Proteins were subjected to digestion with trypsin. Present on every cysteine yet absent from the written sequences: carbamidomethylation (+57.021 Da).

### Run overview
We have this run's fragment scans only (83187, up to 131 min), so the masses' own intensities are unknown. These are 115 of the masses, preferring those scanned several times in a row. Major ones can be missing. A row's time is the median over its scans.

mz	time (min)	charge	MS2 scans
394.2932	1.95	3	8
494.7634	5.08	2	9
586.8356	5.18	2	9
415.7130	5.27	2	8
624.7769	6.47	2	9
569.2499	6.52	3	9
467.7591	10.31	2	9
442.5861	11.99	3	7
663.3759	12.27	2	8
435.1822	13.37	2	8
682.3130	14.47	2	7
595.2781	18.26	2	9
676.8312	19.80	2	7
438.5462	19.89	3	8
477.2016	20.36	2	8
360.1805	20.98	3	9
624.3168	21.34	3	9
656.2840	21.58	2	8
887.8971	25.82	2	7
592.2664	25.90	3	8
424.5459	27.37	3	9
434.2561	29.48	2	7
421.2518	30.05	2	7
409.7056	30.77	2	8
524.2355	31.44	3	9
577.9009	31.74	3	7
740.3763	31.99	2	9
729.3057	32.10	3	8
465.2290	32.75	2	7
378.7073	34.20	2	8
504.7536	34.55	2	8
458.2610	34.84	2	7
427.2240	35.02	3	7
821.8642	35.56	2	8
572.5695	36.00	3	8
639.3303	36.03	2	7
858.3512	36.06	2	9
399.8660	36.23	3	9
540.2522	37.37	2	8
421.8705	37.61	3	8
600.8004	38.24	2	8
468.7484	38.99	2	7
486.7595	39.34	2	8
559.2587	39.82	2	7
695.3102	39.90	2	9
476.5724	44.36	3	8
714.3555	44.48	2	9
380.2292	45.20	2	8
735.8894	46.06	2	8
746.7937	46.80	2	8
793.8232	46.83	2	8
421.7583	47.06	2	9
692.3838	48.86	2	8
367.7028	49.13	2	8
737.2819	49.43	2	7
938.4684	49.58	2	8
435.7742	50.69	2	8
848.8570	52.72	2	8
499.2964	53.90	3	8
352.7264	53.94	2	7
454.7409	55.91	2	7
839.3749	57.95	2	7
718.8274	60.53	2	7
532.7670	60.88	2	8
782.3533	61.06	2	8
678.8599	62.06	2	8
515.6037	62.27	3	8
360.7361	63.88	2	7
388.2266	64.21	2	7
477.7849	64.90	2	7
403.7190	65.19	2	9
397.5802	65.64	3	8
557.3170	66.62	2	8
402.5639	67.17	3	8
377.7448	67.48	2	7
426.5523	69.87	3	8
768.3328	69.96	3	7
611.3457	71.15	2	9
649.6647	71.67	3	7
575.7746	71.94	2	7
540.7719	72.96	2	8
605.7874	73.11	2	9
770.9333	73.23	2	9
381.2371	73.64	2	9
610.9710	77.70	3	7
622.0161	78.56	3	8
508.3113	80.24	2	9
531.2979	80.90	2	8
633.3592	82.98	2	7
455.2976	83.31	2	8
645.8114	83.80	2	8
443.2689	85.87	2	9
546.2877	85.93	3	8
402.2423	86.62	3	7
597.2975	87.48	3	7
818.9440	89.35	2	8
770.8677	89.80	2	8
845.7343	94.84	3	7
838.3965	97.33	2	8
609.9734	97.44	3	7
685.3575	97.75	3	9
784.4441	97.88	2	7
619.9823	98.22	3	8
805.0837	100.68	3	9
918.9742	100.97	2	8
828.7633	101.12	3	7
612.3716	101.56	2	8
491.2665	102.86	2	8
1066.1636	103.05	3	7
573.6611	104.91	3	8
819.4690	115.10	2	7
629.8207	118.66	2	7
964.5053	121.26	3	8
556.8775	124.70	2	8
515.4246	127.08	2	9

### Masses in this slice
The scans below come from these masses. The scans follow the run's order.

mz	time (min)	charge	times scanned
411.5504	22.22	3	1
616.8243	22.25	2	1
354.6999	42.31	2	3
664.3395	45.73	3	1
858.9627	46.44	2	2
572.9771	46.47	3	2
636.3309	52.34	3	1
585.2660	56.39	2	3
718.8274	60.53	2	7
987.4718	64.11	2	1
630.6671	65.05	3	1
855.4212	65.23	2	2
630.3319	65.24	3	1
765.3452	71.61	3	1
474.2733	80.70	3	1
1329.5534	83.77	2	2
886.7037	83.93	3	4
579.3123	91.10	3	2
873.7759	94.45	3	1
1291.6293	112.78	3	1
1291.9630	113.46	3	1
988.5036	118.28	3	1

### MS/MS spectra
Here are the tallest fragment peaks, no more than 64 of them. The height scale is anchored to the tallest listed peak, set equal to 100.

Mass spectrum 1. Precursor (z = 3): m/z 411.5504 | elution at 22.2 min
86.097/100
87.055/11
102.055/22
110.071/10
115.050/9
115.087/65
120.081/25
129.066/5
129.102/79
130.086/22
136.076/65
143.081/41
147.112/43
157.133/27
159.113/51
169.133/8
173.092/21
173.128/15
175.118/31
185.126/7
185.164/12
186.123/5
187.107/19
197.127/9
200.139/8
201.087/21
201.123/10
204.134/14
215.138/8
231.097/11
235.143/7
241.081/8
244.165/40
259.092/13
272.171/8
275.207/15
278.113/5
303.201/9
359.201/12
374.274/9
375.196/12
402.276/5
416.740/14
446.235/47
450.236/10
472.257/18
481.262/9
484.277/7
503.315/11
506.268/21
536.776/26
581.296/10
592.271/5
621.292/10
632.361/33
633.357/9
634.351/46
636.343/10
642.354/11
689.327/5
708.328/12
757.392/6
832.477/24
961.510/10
Matched peaks: 86.097 (immonium L/I) | 102.055 (immonium E) | 115.087 (a2) | 129.102 (y1-H2O) | 130.086 (y1-NH3) | 143.081 (b2) | 147.112 (y1) | 275.207 (y2) | 374.274 (y3) | 416.740 (y7 2+) | 472.257 (y8-H2O 2+) | 481.262 (y8 2+) | 503.315 (y4) | 536.776 (y9-H2O 2+) | 581.296 (y10 2+) | 632.361 (y5) | 832.477 (y7) | 961.510 (y8)
Peptide: AAEESIEEVKK
Posterior probability: 99%

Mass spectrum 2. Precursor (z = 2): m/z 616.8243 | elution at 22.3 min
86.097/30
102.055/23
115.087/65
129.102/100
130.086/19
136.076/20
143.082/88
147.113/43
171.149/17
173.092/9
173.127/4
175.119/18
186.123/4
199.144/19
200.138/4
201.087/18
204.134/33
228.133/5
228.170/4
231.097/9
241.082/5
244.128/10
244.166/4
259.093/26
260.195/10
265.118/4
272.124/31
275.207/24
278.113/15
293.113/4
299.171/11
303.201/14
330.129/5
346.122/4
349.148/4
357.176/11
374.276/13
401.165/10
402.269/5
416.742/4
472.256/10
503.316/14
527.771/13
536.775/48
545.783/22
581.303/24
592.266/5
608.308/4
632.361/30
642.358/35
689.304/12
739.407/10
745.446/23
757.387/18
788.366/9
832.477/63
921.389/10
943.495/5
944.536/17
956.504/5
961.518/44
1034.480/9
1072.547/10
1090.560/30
Same neutral mass as scan 1, in a different charge state and at about the same time. Recurring here: that scan's y2, y3, y4, y5, y7, y7 2+, y8 and y10 2+.
Matched peaks: 86.097 (immonium L/I) | 102.055 (immonium E) | 115.087 (a2) | 129.102 (y1-H2O) | 130.086 (y1-NH3) | 143.082 (b2) | 147.113 (y1) | 173.092 (internal AE-CO) | 201.087 (internal AE) | 228.170 (internal VK) | 231.097 (internal EE-CO) | 241.082 (internal EE-H2O) | 244.128 (a3) | 259.093 (internal EE) | 272.124 (b3) | 275.207 (y2) | 330.129 (internal AEE) | 346.122 (internal EES) | 374.276 (y3) | 401.165 (b4) | 416.742 (y7 2+) | 472.256 (y8-H2O 2+) | 503.316 (y4) | 536.775 (y9-H2O 2+) | 545.783 (y9 2+) | 581.303 (y10 2+) | 608.308 (prec-NH3 2+) | 632.361 (y5) | 745.446 (y6) | 832.477 (y7) | 961.518 (y8) | 1072.547 (y9-H2O) | 1090.560 (y9)
Peptide: AAEESIEEVKK
Posterior probability: 99%

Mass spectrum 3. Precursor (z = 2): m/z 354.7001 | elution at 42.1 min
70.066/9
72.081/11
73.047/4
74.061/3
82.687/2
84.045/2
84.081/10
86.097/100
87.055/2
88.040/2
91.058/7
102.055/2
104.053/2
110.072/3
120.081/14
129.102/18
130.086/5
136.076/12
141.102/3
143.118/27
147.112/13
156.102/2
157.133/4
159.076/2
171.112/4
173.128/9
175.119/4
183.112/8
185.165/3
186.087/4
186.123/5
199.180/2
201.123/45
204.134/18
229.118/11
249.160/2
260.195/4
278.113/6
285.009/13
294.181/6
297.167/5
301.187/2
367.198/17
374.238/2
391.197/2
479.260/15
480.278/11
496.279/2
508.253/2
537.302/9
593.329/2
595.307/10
Matched peaks: nothing assigned
Peptide: unknown

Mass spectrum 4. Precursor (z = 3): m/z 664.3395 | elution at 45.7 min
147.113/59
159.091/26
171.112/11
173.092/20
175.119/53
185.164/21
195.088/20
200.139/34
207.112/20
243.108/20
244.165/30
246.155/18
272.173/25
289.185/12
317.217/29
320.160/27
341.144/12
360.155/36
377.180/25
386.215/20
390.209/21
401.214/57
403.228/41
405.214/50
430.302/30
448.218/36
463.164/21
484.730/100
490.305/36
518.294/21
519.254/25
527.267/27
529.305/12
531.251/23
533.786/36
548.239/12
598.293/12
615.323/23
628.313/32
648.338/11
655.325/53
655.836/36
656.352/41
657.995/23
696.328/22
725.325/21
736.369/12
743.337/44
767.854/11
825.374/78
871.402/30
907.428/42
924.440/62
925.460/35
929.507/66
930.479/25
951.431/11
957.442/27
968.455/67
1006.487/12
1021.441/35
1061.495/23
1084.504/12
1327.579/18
Matched peaks: 175.119 (y1) | 405.214 (y3) | 531.251 (y8 2+) | 533.786 (b10 2+) | 657.995 (prec-H2O 3+) | 696.328 (y5) | 825.374 (y6) | 907.428 (y7-NH3) | 924.440 (y7) | 929.507 (b9) | 1061.495 (y8)
Peptide: ERGITISTAHVEYQTER via the M+1 peak
Posterior probability: 90%

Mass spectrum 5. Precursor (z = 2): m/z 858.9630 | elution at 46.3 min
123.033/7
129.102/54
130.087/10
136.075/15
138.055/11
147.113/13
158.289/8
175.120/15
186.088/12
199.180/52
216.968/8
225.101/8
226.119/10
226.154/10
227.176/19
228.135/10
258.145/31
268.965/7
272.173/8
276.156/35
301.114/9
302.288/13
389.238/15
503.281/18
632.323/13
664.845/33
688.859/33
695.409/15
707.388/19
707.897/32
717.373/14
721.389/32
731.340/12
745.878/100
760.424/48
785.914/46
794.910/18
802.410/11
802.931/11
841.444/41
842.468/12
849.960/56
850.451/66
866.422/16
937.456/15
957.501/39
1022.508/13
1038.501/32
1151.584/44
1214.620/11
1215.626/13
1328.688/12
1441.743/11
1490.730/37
Matched peaks: 129.102 (y1-H2O) | 130.087 (y1-NH3) | 147.113 (y1) | 199.180 (a2) | 226.154 (internal PK) | 227.176 (b2) | 228.135 (internal NI) | 258.145 (y2-H2O) | 276.156 (y2) | 389.238 (y3) | 503.281 (y4) | 632.323 (y5) | 664.845 (b12 2+) | 688.859 (y11 2+) | 695.409 (b7) | 717.373 (y12 2+) | 721.389 (b13 2+) | 745.878 (y13 2+) | 760.424 (y6) | 785.914 (b14 2+) | 802.410 (y14 2+) | 842.468 (b8) | 849.960 (prec-H2O 2+) | 850.451 (prec-NH3 2+) | 957.501 (b9) | 1022.508 (y8) | 1214.620 (b11) | 1215.626 (b11 isotope) | 1328.688 (b12) | 1441.743 (b13) | 1490.730 (y13)
Peptide: LLGGPKEFDKENIEK
Posterior probability: 99%

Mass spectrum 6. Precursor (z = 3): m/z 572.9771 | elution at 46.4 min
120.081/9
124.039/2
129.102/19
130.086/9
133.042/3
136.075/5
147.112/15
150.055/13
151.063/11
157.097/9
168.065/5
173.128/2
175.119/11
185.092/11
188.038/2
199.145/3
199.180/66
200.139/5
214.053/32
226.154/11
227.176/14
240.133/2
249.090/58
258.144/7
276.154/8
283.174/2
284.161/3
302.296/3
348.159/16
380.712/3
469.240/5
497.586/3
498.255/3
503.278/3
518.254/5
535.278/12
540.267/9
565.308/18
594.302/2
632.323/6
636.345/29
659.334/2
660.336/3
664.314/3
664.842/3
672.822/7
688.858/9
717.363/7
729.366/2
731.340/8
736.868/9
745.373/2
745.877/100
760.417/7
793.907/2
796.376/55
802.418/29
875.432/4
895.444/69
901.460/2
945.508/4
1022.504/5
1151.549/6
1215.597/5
Same neutral mass as scan 5, in a different charge state and at about the same time. The peaks in common include scan 5's y4, y5, y6, y8, y11 2+, y12 2+, y13 2+ and y14 2+.
Matched peaks: 120.081 (immonium F) | 129.102 (y1-H2O) | 130.086 (y1-NH3) | 147.112 (y1) | 199.180 (a2) | 226.154 (internal PK) | 227.176 (b2) | 258.144 (y2-H2O) | 276.154 (y2) | 283.174 (internal GPK) | 380.712 (y6 2+) | 497.586 (y13 3+) | 503.278 (y4) | 535.278 (y14 3+) | 632.323 (y5) | 664.842 (b12 2+) | 688.858 (y11 2+) | 717.363 (y12 2+) | 736.868 (y13-H2O 2+) | 745.877 (y13 2+) | 760.417 (y6) | 793.907 (y14-NH3 2+) | 802.418 (y14 2+) | 875.432 (y7) | 1022.504 (y8) | 1151.549 (y9)
Peptide: LLGGPKEFDKENIEK
Posterior probability: 99%
Another precursor seems to contribute: TM[+15.9949]VCAGGYIR [z=2] - 175.119 (y1) | 249.090 (b2) | 348.159 (b3) | 565.308 (y5) | 636.345 (y6) | 796.376 (y7) | 895.444 (y8)

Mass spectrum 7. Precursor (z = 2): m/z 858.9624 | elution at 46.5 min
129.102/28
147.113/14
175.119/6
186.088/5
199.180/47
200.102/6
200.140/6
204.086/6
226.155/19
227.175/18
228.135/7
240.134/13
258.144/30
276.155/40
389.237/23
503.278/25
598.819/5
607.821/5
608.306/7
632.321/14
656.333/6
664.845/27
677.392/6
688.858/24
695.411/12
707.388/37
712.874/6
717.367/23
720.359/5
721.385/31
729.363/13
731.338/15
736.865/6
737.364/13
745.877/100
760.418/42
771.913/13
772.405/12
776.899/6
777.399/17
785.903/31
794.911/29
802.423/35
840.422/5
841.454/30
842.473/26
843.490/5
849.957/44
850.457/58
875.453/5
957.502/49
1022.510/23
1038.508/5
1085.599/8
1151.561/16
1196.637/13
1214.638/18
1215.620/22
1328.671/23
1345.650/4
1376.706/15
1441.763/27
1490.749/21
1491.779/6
Same neutral mass as scan 6, at another charge and at about the same time. Shared peaks include that scan's y5, y6, y8, y9, y11 2+, y12 2+, y13 2+ and y14 2+.
Matched peaks: 129.102 (y1-H2O) | 147.113 (y1) | 199.180 (a2) | 200.140 (internal NI-CO) | 226.155 (internal PK) | 227.175 (b2) | 228.135 (internal NI) | 258.144 (y2-H2O) | 276.155 (y2) | 389.237 (y3) | 503.278 (y4) | 598.819 (b11-H2O 2+) | 607.821 (b11 2+) | 632.321 (y5) | 656.333 (b12-NH3 2+) | 664.845 (b12 2+) | 677.392 (b7-H2O) | 688.858 (y11 2+) | 695.411 (b7) | 712.874 (b13-NH3 2+) | 717.367 (y12 2+) | 721.385 (b13 2+) | 736.865 (y13-H2O 2+) | 737.364 (y13-NH3 2+) | 745.877 (y13 2+) | 760.418 (y6) | 776.899 (b14-H2O 2+) | 777.399 (b14-NH3 2+) | 785.903 (b14 2+) | 802.423 (y14 2+) | 842.473 (b8) | 849.957 (prec-H2O 2+) | 850.457 (prec-NH3 2+) | 875.453 (y7) | 957.502 (b9) | 1022.510 (y8) | 1085.599 (b10) | 1151.561 (y9) | 1196.637 (b11-H2O) | 1214.638 (b11) | 1328.671 (b12) | 1376.706 (y11) | 1441.763 (b13) | 1490.749 (y13)
Peptide: LLGGPKEFDKENIEK
Posterior probability: 99%

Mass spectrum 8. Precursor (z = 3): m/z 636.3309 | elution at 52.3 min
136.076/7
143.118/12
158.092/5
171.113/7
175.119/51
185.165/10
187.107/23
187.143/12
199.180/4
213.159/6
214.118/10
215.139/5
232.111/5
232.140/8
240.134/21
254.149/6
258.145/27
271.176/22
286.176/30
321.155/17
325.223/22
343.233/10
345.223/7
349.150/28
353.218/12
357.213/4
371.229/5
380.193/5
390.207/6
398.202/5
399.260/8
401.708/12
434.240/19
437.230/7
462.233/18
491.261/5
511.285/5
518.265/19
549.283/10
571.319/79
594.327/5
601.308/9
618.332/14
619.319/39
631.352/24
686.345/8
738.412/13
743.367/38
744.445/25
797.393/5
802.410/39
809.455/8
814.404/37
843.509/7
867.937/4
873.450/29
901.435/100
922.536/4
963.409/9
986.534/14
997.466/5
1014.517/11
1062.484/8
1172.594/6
Matched peaks: 143.118 (a2) | 158.092 (y1-NH3) | 171.113 (b2) | 175.119 (y1) | 240.134 (b3-H2O) | 258.145 (b3) | 390.207 (y3) | 518.265 (y4) | 631.352 (y5) | 843.509 (y7) | 867.937 (y15 2+) | 963.409 (b9) | 1062.484 (b10)
Peptide: AVSEM[+15.9949]KEGDVVLLQNTR via the M+2 peak
Posterior probability: 99%

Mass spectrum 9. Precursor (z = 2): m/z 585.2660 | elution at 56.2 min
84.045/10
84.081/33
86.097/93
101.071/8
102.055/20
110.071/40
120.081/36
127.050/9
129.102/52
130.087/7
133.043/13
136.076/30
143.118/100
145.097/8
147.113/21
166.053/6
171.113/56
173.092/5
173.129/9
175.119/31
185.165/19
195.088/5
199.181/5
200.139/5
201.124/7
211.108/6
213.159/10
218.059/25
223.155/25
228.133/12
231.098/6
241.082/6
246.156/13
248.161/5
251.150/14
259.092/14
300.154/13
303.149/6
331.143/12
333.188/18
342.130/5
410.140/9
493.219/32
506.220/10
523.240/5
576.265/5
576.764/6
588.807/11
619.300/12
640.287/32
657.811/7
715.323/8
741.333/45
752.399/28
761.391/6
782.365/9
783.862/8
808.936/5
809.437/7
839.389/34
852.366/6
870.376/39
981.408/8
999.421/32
Matched peaks: 84.045 (immonium E-H2O) | 86.097 (immonium L/I) | 102.055 (immonium E) | 133.043 (a1) | 136.076 (immonium Y) | 175.119 (y1) | 218.059 (b2) | 228.133 (internal GIG) | 303.149 (a3) | 331.143 (b3) | 506.220 (y4) | 576.265 (prec-H2O 2+) | 576.764 (prec-H2O 2+ isotope) | 619.300 (y5) | 782.365 (y6) | 839.389 (y7)
Peptide: CGIGYLSEDR
Posterior probability: 99%

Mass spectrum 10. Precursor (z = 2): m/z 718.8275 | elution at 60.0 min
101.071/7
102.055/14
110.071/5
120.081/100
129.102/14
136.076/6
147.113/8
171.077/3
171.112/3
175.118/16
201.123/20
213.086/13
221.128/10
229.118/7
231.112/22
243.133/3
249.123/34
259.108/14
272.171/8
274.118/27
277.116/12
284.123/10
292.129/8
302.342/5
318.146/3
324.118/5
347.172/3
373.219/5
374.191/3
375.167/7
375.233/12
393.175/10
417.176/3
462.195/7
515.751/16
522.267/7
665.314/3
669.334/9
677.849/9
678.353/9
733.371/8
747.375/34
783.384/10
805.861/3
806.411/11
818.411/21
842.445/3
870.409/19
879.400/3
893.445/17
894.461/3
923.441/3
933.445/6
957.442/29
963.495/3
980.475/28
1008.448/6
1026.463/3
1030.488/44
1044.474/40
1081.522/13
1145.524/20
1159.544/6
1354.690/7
Matched peaks: 120.081 (immonium F) | 175.118 (y1) | 274.118 (b3-H2O) | 292.129 (b3) | 375.167 (b4-H2O) | 375.233 (y3) | 393.175 (b4) | 462.195 (b5-H2O) | 522.267 (y4) | 669.334 (y5) | 783.384 (y6) | 806.411 (y7-CH4SO) | 870.409 (y7) | 893.445 (y8-CH4SO) | 957.442 (y8) | 980.475 (y9-CH4SO) | 1026.463 (y9-H2O) | 1044.474 (y9) | 1081.522 (y10-CH4SO) | 1145.524 (y10)
Peptide: GSFTSSSNFM[+15.9949]SIR
Posterior probability: 99%

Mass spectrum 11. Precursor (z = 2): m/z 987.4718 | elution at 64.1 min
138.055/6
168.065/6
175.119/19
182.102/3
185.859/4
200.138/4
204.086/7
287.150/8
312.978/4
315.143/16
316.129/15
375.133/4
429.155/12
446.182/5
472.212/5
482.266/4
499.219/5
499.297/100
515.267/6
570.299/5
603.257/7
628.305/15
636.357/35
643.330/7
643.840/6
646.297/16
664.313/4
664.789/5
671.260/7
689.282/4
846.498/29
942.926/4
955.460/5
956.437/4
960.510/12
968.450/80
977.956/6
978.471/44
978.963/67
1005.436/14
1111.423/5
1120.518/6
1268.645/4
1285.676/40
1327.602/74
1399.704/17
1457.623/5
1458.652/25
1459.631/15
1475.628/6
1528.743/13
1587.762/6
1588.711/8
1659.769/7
Matched peaks: 175.119 (y1) | 287.150 (a2) | 315.143 (b2) | 375.133 (internal MEN) | 429.155 (b3-NH3) | 446.182 (b3) | 482.266 (y4-NH3) | 499.297 (y4) | 636.357 (y5) | 643.330 (y11 2+) | 671.260 (b5-H2O) | 689.282 (b5) | 846.498 (y7) | 978.471 (prec-H2O 2+) | 978.963 (prec-NH3 2+) | 1111.423 (b9-NH3) | 1268.645 (y11-NH3) | 1285.676 (y11) | 1399.704 (y12) | 1457.623 (b12-H2O) | 1475.628 (b12) | 1528.743 (y13) | 1659.769 (y14)
Peptide: QWMENPNNNPIHPNLR
Posterior probability: 99%

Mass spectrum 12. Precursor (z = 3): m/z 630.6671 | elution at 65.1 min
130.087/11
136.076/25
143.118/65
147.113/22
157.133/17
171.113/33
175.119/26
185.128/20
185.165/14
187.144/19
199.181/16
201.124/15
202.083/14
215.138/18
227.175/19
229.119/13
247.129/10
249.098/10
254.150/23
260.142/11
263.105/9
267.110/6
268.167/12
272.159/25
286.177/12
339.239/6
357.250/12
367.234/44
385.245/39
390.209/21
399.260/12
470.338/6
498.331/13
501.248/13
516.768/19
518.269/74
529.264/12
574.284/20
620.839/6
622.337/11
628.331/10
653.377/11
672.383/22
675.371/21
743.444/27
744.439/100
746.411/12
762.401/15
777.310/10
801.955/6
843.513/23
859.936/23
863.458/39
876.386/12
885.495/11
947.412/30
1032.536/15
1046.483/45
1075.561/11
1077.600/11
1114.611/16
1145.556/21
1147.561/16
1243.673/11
Matched peaks: 143.118 (a2) | 171.113 (b2) | 175.119 (y1) | 390.209 (y3) | 501.248 (y4-NH3) | 518.269 (y4) | 622.337 (y11 2+) | 744.439 (y6) | 843.513 (y7) | 859.936 (y15 2+) | 947.412 (b9) | 1046.483 (b10) | 1114.611 (y10) | 1145.556 (b11) | 1243.673 (y11)
Peptide: AVSEMKEGDVVLLQNTR via the M+1 peak
Posterior probability: 99%

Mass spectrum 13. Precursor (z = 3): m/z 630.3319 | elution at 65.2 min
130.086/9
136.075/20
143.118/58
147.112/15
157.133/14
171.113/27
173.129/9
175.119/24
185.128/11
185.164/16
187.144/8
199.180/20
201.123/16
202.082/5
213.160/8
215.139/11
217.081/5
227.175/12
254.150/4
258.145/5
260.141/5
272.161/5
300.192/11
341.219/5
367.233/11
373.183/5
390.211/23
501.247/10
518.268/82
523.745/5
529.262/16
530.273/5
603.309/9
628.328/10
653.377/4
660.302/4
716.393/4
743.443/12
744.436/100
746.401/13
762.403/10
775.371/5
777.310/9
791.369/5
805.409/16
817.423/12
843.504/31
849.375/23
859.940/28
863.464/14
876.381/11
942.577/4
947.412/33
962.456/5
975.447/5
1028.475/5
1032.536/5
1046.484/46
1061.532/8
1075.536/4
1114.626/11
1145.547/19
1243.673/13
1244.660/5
Matched peaks: 143.118 (a2) | 171.113 (b2) | 175.119 (y1) | 185.164 (internal VL-CO) | 199.180 (internal LL-CO) | 213.160 (internal VL) | 217.081 (internal SE) | 227.175 (internal LL) | 258.145 (b3) | 260.141 (internal MK) | 373.183 (y3-NH3) | 390.211 (y3) | 501.247 (y4-NH3) | 518.268 (y4) | 523.745 (b10 2+) | 744.436 (y6) | 775.371 (b7) | 843.504 (y7) | 859.940 (y15 2+) | 942.577 (y8) | 947.412 (b9) | 1028.475 (b10-H2O) | 1046.484 (b10) | 1114.626 (y10) | 1145.547 (b11) | 1243.673 (y11)
Peptide: AVSEMKEGDVVLLQNTR
Posterior probability: 99%

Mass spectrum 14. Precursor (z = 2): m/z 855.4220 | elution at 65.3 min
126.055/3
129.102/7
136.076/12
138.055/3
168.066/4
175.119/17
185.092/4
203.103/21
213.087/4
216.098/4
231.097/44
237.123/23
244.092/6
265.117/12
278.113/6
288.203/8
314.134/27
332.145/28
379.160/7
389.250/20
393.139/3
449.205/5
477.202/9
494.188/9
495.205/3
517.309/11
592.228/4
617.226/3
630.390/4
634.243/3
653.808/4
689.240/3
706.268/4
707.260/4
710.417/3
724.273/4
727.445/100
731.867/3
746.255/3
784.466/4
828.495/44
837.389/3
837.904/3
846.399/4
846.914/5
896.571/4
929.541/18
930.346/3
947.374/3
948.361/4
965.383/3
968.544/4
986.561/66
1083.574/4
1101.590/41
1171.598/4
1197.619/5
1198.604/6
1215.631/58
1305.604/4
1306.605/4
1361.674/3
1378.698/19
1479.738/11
Matched peaks: 136.076 (immonium Y) | 175.119 (y1) | 203.103 (a2) | 213.087 (b2-H2O) | 231.097 (b2) | 237.123 (internal TY-CO) | 265.117 (internal TY) | 278.113 (internal YN) | 288.203 (y2) | 314.134 (b3-H2O) | 332.145 (b3) | 379.160 (internal TYN) | 389.250 (y3) | 393.139 (internal YND) | 477.202 (b4-H2O) | 494.188 (internal TYND) | 495.205 (b4) | 517.309 (y4) | 592.228 (b5-NH3) | 630.390 (y5) | 706.268 (b6-H2O) | 710.417 (y6-NH3) | 724.273 (b6) | 727.445 (y6) | 731.867 (y13-NH3 2+) | 828.495 (y7) | 846.914 (prec-NH3 2+) | 929.541 (y8) | 965.383 (b9-H2O) | 968.544 (y9-H2O) | 986.561 (y9) | 1083.574 (y10-H2O) | 1101.590 (y10) | 1197.619 (y11-H2O) | 1198.604 (y11-NH3) | 1215.631 (y11) | 1361.674 (y12-NH3) | 1378.698 (y12) | 1479.738 (y13)
Peptide: TETYNDGTTPLQTIR
Posterior probability: 99%

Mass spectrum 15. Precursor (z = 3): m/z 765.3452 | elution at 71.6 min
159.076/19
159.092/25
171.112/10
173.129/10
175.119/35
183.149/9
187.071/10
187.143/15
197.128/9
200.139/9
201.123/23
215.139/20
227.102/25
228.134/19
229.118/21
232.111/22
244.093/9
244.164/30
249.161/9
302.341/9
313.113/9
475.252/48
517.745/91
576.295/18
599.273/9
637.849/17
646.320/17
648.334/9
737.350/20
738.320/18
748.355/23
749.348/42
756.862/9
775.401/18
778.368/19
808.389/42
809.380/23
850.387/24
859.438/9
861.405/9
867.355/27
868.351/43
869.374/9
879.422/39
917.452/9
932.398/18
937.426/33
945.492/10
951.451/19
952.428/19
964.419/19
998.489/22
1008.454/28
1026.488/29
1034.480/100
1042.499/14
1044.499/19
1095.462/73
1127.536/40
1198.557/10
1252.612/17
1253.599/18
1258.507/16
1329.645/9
Matched peaks: nothing assigned
Peptide: not identified

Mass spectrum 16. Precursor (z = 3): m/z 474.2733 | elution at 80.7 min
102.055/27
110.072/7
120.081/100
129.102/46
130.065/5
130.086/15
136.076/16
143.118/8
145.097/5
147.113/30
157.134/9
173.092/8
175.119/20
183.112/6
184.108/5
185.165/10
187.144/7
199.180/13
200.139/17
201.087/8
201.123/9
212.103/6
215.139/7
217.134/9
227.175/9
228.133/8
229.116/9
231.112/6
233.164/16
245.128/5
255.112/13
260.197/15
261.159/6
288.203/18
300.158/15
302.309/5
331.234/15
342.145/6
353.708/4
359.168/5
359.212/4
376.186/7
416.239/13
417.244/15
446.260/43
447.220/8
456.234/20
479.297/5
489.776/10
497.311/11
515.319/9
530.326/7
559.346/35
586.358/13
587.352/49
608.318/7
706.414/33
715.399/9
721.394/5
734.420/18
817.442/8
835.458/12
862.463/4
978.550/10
Matched peaks: 102.055 (immonium E) | 120.081 (immonium F) | 129.102 (y1-H2O) | 130.086 (y1-NH3) | 145.097 (internal TA-CO) | 147.113 (y1) | 173.092 (internal TA) | 183.112 (b2-NH3) | 187.144 (internal LT-CO) | 200.139 (b2) | 201.087 (internal AE) | 201.123 (internal ID-CO) | 215.139 (internal LT) | 229.116 (internal ID) | 233.164 (internal FI-CO) | 260.197 (y2) | 261.159 (internal FI) | 300.158 (internal IDA) | 331.234 (y3) | 353.708 (y6 2+) | 376.186 (internal FID) | 446.260 (y4) | 447.220 (internal FIDA) | 497.311 (b5-H2O) | 515.319 (b5) | 559.346 (y5) | 586.358 (b6) | 706.414 (y6) | 715.399 (b7) | 817.442 (y7-H2O) | 835.458 (y7) | 862.463 (b8)
Peptide: AKLTTAEFIDAIK
Posterior probability: 99%

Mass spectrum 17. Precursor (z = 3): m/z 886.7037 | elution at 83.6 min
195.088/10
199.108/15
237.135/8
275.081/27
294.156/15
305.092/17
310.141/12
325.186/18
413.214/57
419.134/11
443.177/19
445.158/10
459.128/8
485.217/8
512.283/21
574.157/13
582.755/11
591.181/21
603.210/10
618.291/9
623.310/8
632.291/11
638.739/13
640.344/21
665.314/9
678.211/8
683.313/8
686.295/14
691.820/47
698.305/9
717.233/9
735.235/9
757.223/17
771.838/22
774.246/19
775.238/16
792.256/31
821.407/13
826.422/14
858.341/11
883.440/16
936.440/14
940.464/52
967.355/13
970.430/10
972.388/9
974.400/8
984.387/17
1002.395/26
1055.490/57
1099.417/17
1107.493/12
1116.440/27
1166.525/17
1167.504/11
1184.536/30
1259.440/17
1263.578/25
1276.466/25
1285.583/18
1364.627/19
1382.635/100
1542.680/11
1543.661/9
Matched peaks: 195.088 (internal HG) | 199.108 (internal PT) | 237.135 (internal VH) | 275.081 (internal CN) | 294.156 (internal VHG) | 305.092 (b3) | 325.186 (internal PLN) | 413.214 (y4) | 419.134 (b4) | 443.177 (internal PTED) | 459.128 (b5-NH3) | 485.217 (internal PLNC) | 512.283 (y5) | 574.157 (b6-NH3) | 591.181 (b6) | 623.310 (y6-NH3) | 640.344 (y6) | 678.211 (b7) | 683.313 (y13-NH3 2+) | 691.820 (y13 2+) | 717.233 (b8-H2O) | 735.235 (b8) | 771.838 (y14 2+) | 774.246 (b9-H2O) | 775.238 (b9-NH3) | 792.256 (b9) | 826.422 (y7) | 883.440 (y8) | 940.464 (y9) | 974.400 (a11) | 984.387 (b11-H2O) | 1002.395 (b11) | 1055.490 (y10) | 1099.417 (b12-NH3) | 1116.440 (b12) | 1166.525 (y11-H2O) | 1167.504 (y11-NH3) | 1184.536 (y11) | 1259.440 (b13-NH3) | 1276.466 (b13) | 1285.583 (y12) | 1364.627 (y13-H2O) | 1382.635 (y13) | 1542.680 (y14)
Peptide: SGCNGDSGGPLNCPTEDGGWQVHGVT
Posterior probability: 99%

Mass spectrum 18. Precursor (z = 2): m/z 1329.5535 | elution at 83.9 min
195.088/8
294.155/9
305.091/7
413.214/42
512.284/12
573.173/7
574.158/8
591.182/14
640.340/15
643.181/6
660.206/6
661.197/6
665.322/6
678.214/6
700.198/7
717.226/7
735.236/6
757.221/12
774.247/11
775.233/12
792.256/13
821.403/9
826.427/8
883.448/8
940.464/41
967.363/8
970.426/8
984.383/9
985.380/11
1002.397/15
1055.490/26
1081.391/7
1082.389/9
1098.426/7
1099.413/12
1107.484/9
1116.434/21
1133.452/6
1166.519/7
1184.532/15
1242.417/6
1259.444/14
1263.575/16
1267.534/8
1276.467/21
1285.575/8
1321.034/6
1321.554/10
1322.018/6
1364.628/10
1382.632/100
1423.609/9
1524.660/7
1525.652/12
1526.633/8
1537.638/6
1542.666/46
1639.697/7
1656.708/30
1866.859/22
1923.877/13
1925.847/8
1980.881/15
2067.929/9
Same neutral mass as scan 17, at another charge and at about the same time. Recurring here: that scan's y7, y8, y9, y10, y11, y12, y13 and y14.
Matched peaks: 195.088 (internal HG) | 294.155 (internal VHG) | 305.091 (b3) | 413.214 (y4) | 512.284 (y5) | 573.173 (b6-H2O) | 574.158 (b6-NH3) | 591.182 (b6) | 640.340 (y6) | 660.206 (b7-H2O) | 661.197 (b7-NH3) | 678.214 (b7) | 717.226 (b8-H2O) | 735.236 (b8) | 774.247 (b9-H2O) | 775.233 (b9-NH3) | 792.256 (b9) | 826.427 (y7) | 883.448 (y8) | 940.464 (y9) | 984.383 (b11-H2O) | 985.380 (b11-NH3) | 1002.397 (b11) | 1055.490 (y10) | 1098.426 (b12-H2O) | 1099.413 (b12-NH3) | 1116.434 (b12) | 1166.519 (y11-H2O) | 1184.532 (y11) | 1259.444 (b13-NH3) | 1276.467 (b13) | 1285.575 (y12) | 1321.034 (prec-NH3 2+) | 1364.628 (y13-H2O) | 1382.632 (y13) | 1524.660 (y14-H2O) | 1525.652 (y14-NH3) | 1542.666 (y14) | 1639.697 (y15-NH3) | 1656.708 (y15) | 1866.859 (y17) | 1923.877 (y18) | 1980.881 (y19) | 2067.929 (y20)
Peptide: SGCNGDSGGPLNCPTEDGGWQVHGVT
Posterior probability: 99%

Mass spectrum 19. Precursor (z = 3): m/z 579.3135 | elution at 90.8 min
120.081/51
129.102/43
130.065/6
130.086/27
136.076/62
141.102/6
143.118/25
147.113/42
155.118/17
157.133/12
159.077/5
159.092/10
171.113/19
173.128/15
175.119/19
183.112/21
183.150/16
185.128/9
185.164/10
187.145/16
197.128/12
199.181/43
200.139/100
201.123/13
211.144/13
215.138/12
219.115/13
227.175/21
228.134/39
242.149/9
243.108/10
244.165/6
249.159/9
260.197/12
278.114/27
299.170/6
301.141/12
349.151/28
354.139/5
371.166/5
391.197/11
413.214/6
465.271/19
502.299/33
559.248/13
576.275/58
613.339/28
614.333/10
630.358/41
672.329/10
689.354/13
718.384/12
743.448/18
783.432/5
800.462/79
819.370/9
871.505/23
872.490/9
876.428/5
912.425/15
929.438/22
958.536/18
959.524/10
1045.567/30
Matched peaks: nothing assigned
Peptide: no peptide assigned

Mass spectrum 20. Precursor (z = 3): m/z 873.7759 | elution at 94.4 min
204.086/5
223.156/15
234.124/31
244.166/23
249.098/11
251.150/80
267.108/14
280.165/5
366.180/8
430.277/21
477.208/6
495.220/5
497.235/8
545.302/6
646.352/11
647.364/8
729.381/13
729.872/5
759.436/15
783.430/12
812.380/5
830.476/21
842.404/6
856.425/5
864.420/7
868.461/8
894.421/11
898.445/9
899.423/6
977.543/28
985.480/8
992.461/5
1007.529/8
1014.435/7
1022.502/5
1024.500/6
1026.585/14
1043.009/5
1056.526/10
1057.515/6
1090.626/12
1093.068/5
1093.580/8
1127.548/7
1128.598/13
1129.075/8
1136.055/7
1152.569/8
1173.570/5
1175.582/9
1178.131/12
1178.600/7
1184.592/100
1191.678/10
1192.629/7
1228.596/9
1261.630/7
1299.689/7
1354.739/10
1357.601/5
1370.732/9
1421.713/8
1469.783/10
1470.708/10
Matched peaks: 223.156 (a2) | 251.150 (b2) | 430.277 (y4) | 497.235 (internal PGENV) | 545.302 (y5) | 646.352 (y6) | 759.436 (y7) | 812.380 (b15-H2O 2+) | 830.476 (y8) | 977.543 (y9) | 1090.626 (y10) | 1127.548 (y21-NH3 2+) | 1136.055 (y21 2+) | 1175.582 (y22-H2O 2+) | 1184.592 (y22 2+) | 1191.678 (y11) | 1354.739 (y12) | 1469.783 (y13)
Peptide: IHPGENVGCGKDYTLFALTDGVVR via the M+1 peak
Posterior probability: 99%

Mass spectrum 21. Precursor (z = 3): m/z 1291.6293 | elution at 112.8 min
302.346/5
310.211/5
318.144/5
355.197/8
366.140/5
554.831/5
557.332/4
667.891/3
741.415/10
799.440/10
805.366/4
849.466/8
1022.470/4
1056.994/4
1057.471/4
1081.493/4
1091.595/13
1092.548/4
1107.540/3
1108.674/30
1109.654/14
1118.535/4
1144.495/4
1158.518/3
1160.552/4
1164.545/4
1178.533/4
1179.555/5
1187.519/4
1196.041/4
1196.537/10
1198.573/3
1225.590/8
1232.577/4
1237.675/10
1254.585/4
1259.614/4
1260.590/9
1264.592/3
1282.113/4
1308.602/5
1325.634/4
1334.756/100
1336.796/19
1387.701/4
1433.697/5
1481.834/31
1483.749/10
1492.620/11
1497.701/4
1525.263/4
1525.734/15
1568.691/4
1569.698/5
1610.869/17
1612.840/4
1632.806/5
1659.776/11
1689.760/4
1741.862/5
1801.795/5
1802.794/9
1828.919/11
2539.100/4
Matched peaks: 310.211 (internal PVI) | 355.197 (y3-H2O) | 554.831 (y10 2+) | 557.332 (y5) | 667.891 (y12 2+) | 741.415 (y13 2+) | 799.440 (y7) | 1022.470 (b18 2+) | 1056.994 (b19-H2O 2+) | 1057.471 (b19-NH3 2+) | 1108.674 (y10) | 1187.519 (b21-NH3 2+) | 1196.041 (b21 2+) | 1196.537 (b21 2+ isotope) | 1334.756 (y12) | 1481.834 (y13) | 1492.620 (b13) | 1610.869 (y14) | 1801.795 (b16) | 1802.794 (b16 isotope) | 1828.919 (y16)
Peptide: FTTTGDTICDDQHPVILESMEFPEPVIELAIEPK via the M+1 peak
Posterior probability: 90%

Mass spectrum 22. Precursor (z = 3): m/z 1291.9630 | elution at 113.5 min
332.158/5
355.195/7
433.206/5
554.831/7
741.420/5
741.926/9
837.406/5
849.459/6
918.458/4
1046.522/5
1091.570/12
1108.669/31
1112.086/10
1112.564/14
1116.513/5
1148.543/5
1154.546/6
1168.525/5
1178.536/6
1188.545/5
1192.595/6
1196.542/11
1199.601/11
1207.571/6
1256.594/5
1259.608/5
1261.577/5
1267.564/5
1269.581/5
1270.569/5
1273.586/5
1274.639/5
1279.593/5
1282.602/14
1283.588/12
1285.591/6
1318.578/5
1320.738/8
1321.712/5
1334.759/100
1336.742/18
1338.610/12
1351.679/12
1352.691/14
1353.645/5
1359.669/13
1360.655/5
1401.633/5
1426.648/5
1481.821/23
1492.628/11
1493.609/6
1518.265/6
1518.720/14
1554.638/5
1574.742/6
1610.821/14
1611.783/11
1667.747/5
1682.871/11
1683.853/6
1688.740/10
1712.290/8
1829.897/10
Matched peaks: 332.158 (b3-H2O) | 355.195 (y3-H2O) | 433.206 (b4-H2O) | 554.831 (y10 2+) | 741.420 (y13 2+) | 741.926 (y13 2+ isotope) | 837.406 (b8) | 1108.669 (y10) | 1269.581 (b22 2+) | 1334.759 (y12) | 1481.821 (y13) | 1492.628 (b13) | 1518.265 (y26 2+) | 1688.740 (b15)
Peptide: FTTTGDTICDDQHPVILESMEFPEPVIELAIEPK via the M+2 peak
Posterior probability: 60%

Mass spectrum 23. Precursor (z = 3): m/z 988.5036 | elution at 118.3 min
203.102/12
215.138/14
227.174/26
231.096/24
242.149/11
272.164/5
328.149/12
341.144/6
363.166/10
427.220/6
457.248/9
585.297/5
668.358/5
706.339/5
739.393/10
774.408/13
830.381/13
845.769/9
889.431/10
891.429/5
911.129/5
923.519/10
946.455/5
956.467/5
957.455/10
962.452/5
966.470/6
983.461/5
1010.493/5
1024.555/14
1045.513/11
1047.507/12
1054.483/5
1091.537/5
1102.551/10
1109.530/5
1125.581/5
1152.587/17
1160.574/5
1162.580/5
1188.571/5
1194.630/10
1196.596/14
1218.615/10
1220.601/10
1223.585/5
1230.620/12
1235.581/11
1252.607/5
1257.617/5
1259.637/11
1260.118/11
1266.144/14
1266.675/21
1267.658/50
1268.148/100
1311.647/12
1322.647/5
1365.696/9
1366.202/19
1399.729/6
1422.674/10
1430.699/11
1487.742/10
Matched peaks: 203.102 (a2) | 231.096 (b2) | 242.149 (internal AAV) | 328.149 (b3) | 341.144 (internal PDQ) | 427.220 (b4) | 668.358 (y6) | 739.393 (y7) | 911.129 (y26 3+) | 923.519 (y9) | 1024.555 (y10) | 1259.637 (y24-NH3 2+) | 1268.148 (y24 2+) | 1366.202 (y26 2+) | 1430.699 (y27 2+)
Peptide: TEPVPDQDELDQ[+0.9840]LSKAAVTALASLYGTK via the M+2 peak
Posterior probability: 50%
Next best: TEPVPDQ[+0.9840]DELDQLSKAAVTALASLYGTK via the M+2 peak 40%

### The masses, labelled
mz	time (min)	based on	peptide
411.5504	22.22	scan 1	AAEESIEEVKK
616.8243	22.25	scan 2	AAEESIEEVKK
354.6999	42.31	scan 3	unlabelled
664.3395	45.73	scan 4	ERGITISTAHVEYQTER via the M+1 peak
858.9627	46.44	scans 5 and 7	LLGGPKEFDKENIEK
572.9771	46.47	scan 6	LLGGPKEFDKENIEK
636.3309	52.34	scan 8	AVSEM[+15.9949]KEGDVVLLQNTR via the M+2 peak
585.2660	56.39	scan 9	CGIGYLSEDR
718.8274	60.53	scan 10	GSFTSSSNFM[+15.9949]SIR
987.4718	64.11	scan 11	QWMENPNNNPIHPNLR
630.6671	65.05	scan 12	AVSEMKEGDVVLLQNTR via the M+1 peak
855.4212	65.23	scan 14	TETYNDGTTPLQTIR
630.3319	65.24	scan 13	AVSEMKEGDVVLLQNTR
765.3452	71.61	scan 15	unlabelled
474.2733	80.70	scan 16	AKLTTAEFIDAIK
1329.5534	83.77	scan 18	SGCNGDSGGPLNCPTEDGGWQVHGVT
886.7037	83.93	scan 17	SGCNGDSGGPLNCPTEDGGWQVHGVT
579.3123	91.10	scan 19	unlabelled
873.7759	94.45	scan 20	IHPGENVGCGKDYTLFALTDGVVR via the M+1 peak
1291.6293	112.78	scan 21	FTTTGDTICDDQHPVILESMEFPEPVIELAIEPK via the M+1 peak
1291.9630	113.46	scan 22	FTTTGDTICDDQHPVILESMEFPEPVIELAIEPK via the M+2 peak (uncertain)
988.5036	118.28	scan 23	TEPVPDQDELDQ[+0.9840]LSKAAVTALASLYGTK via the M+2 peak (uncertain)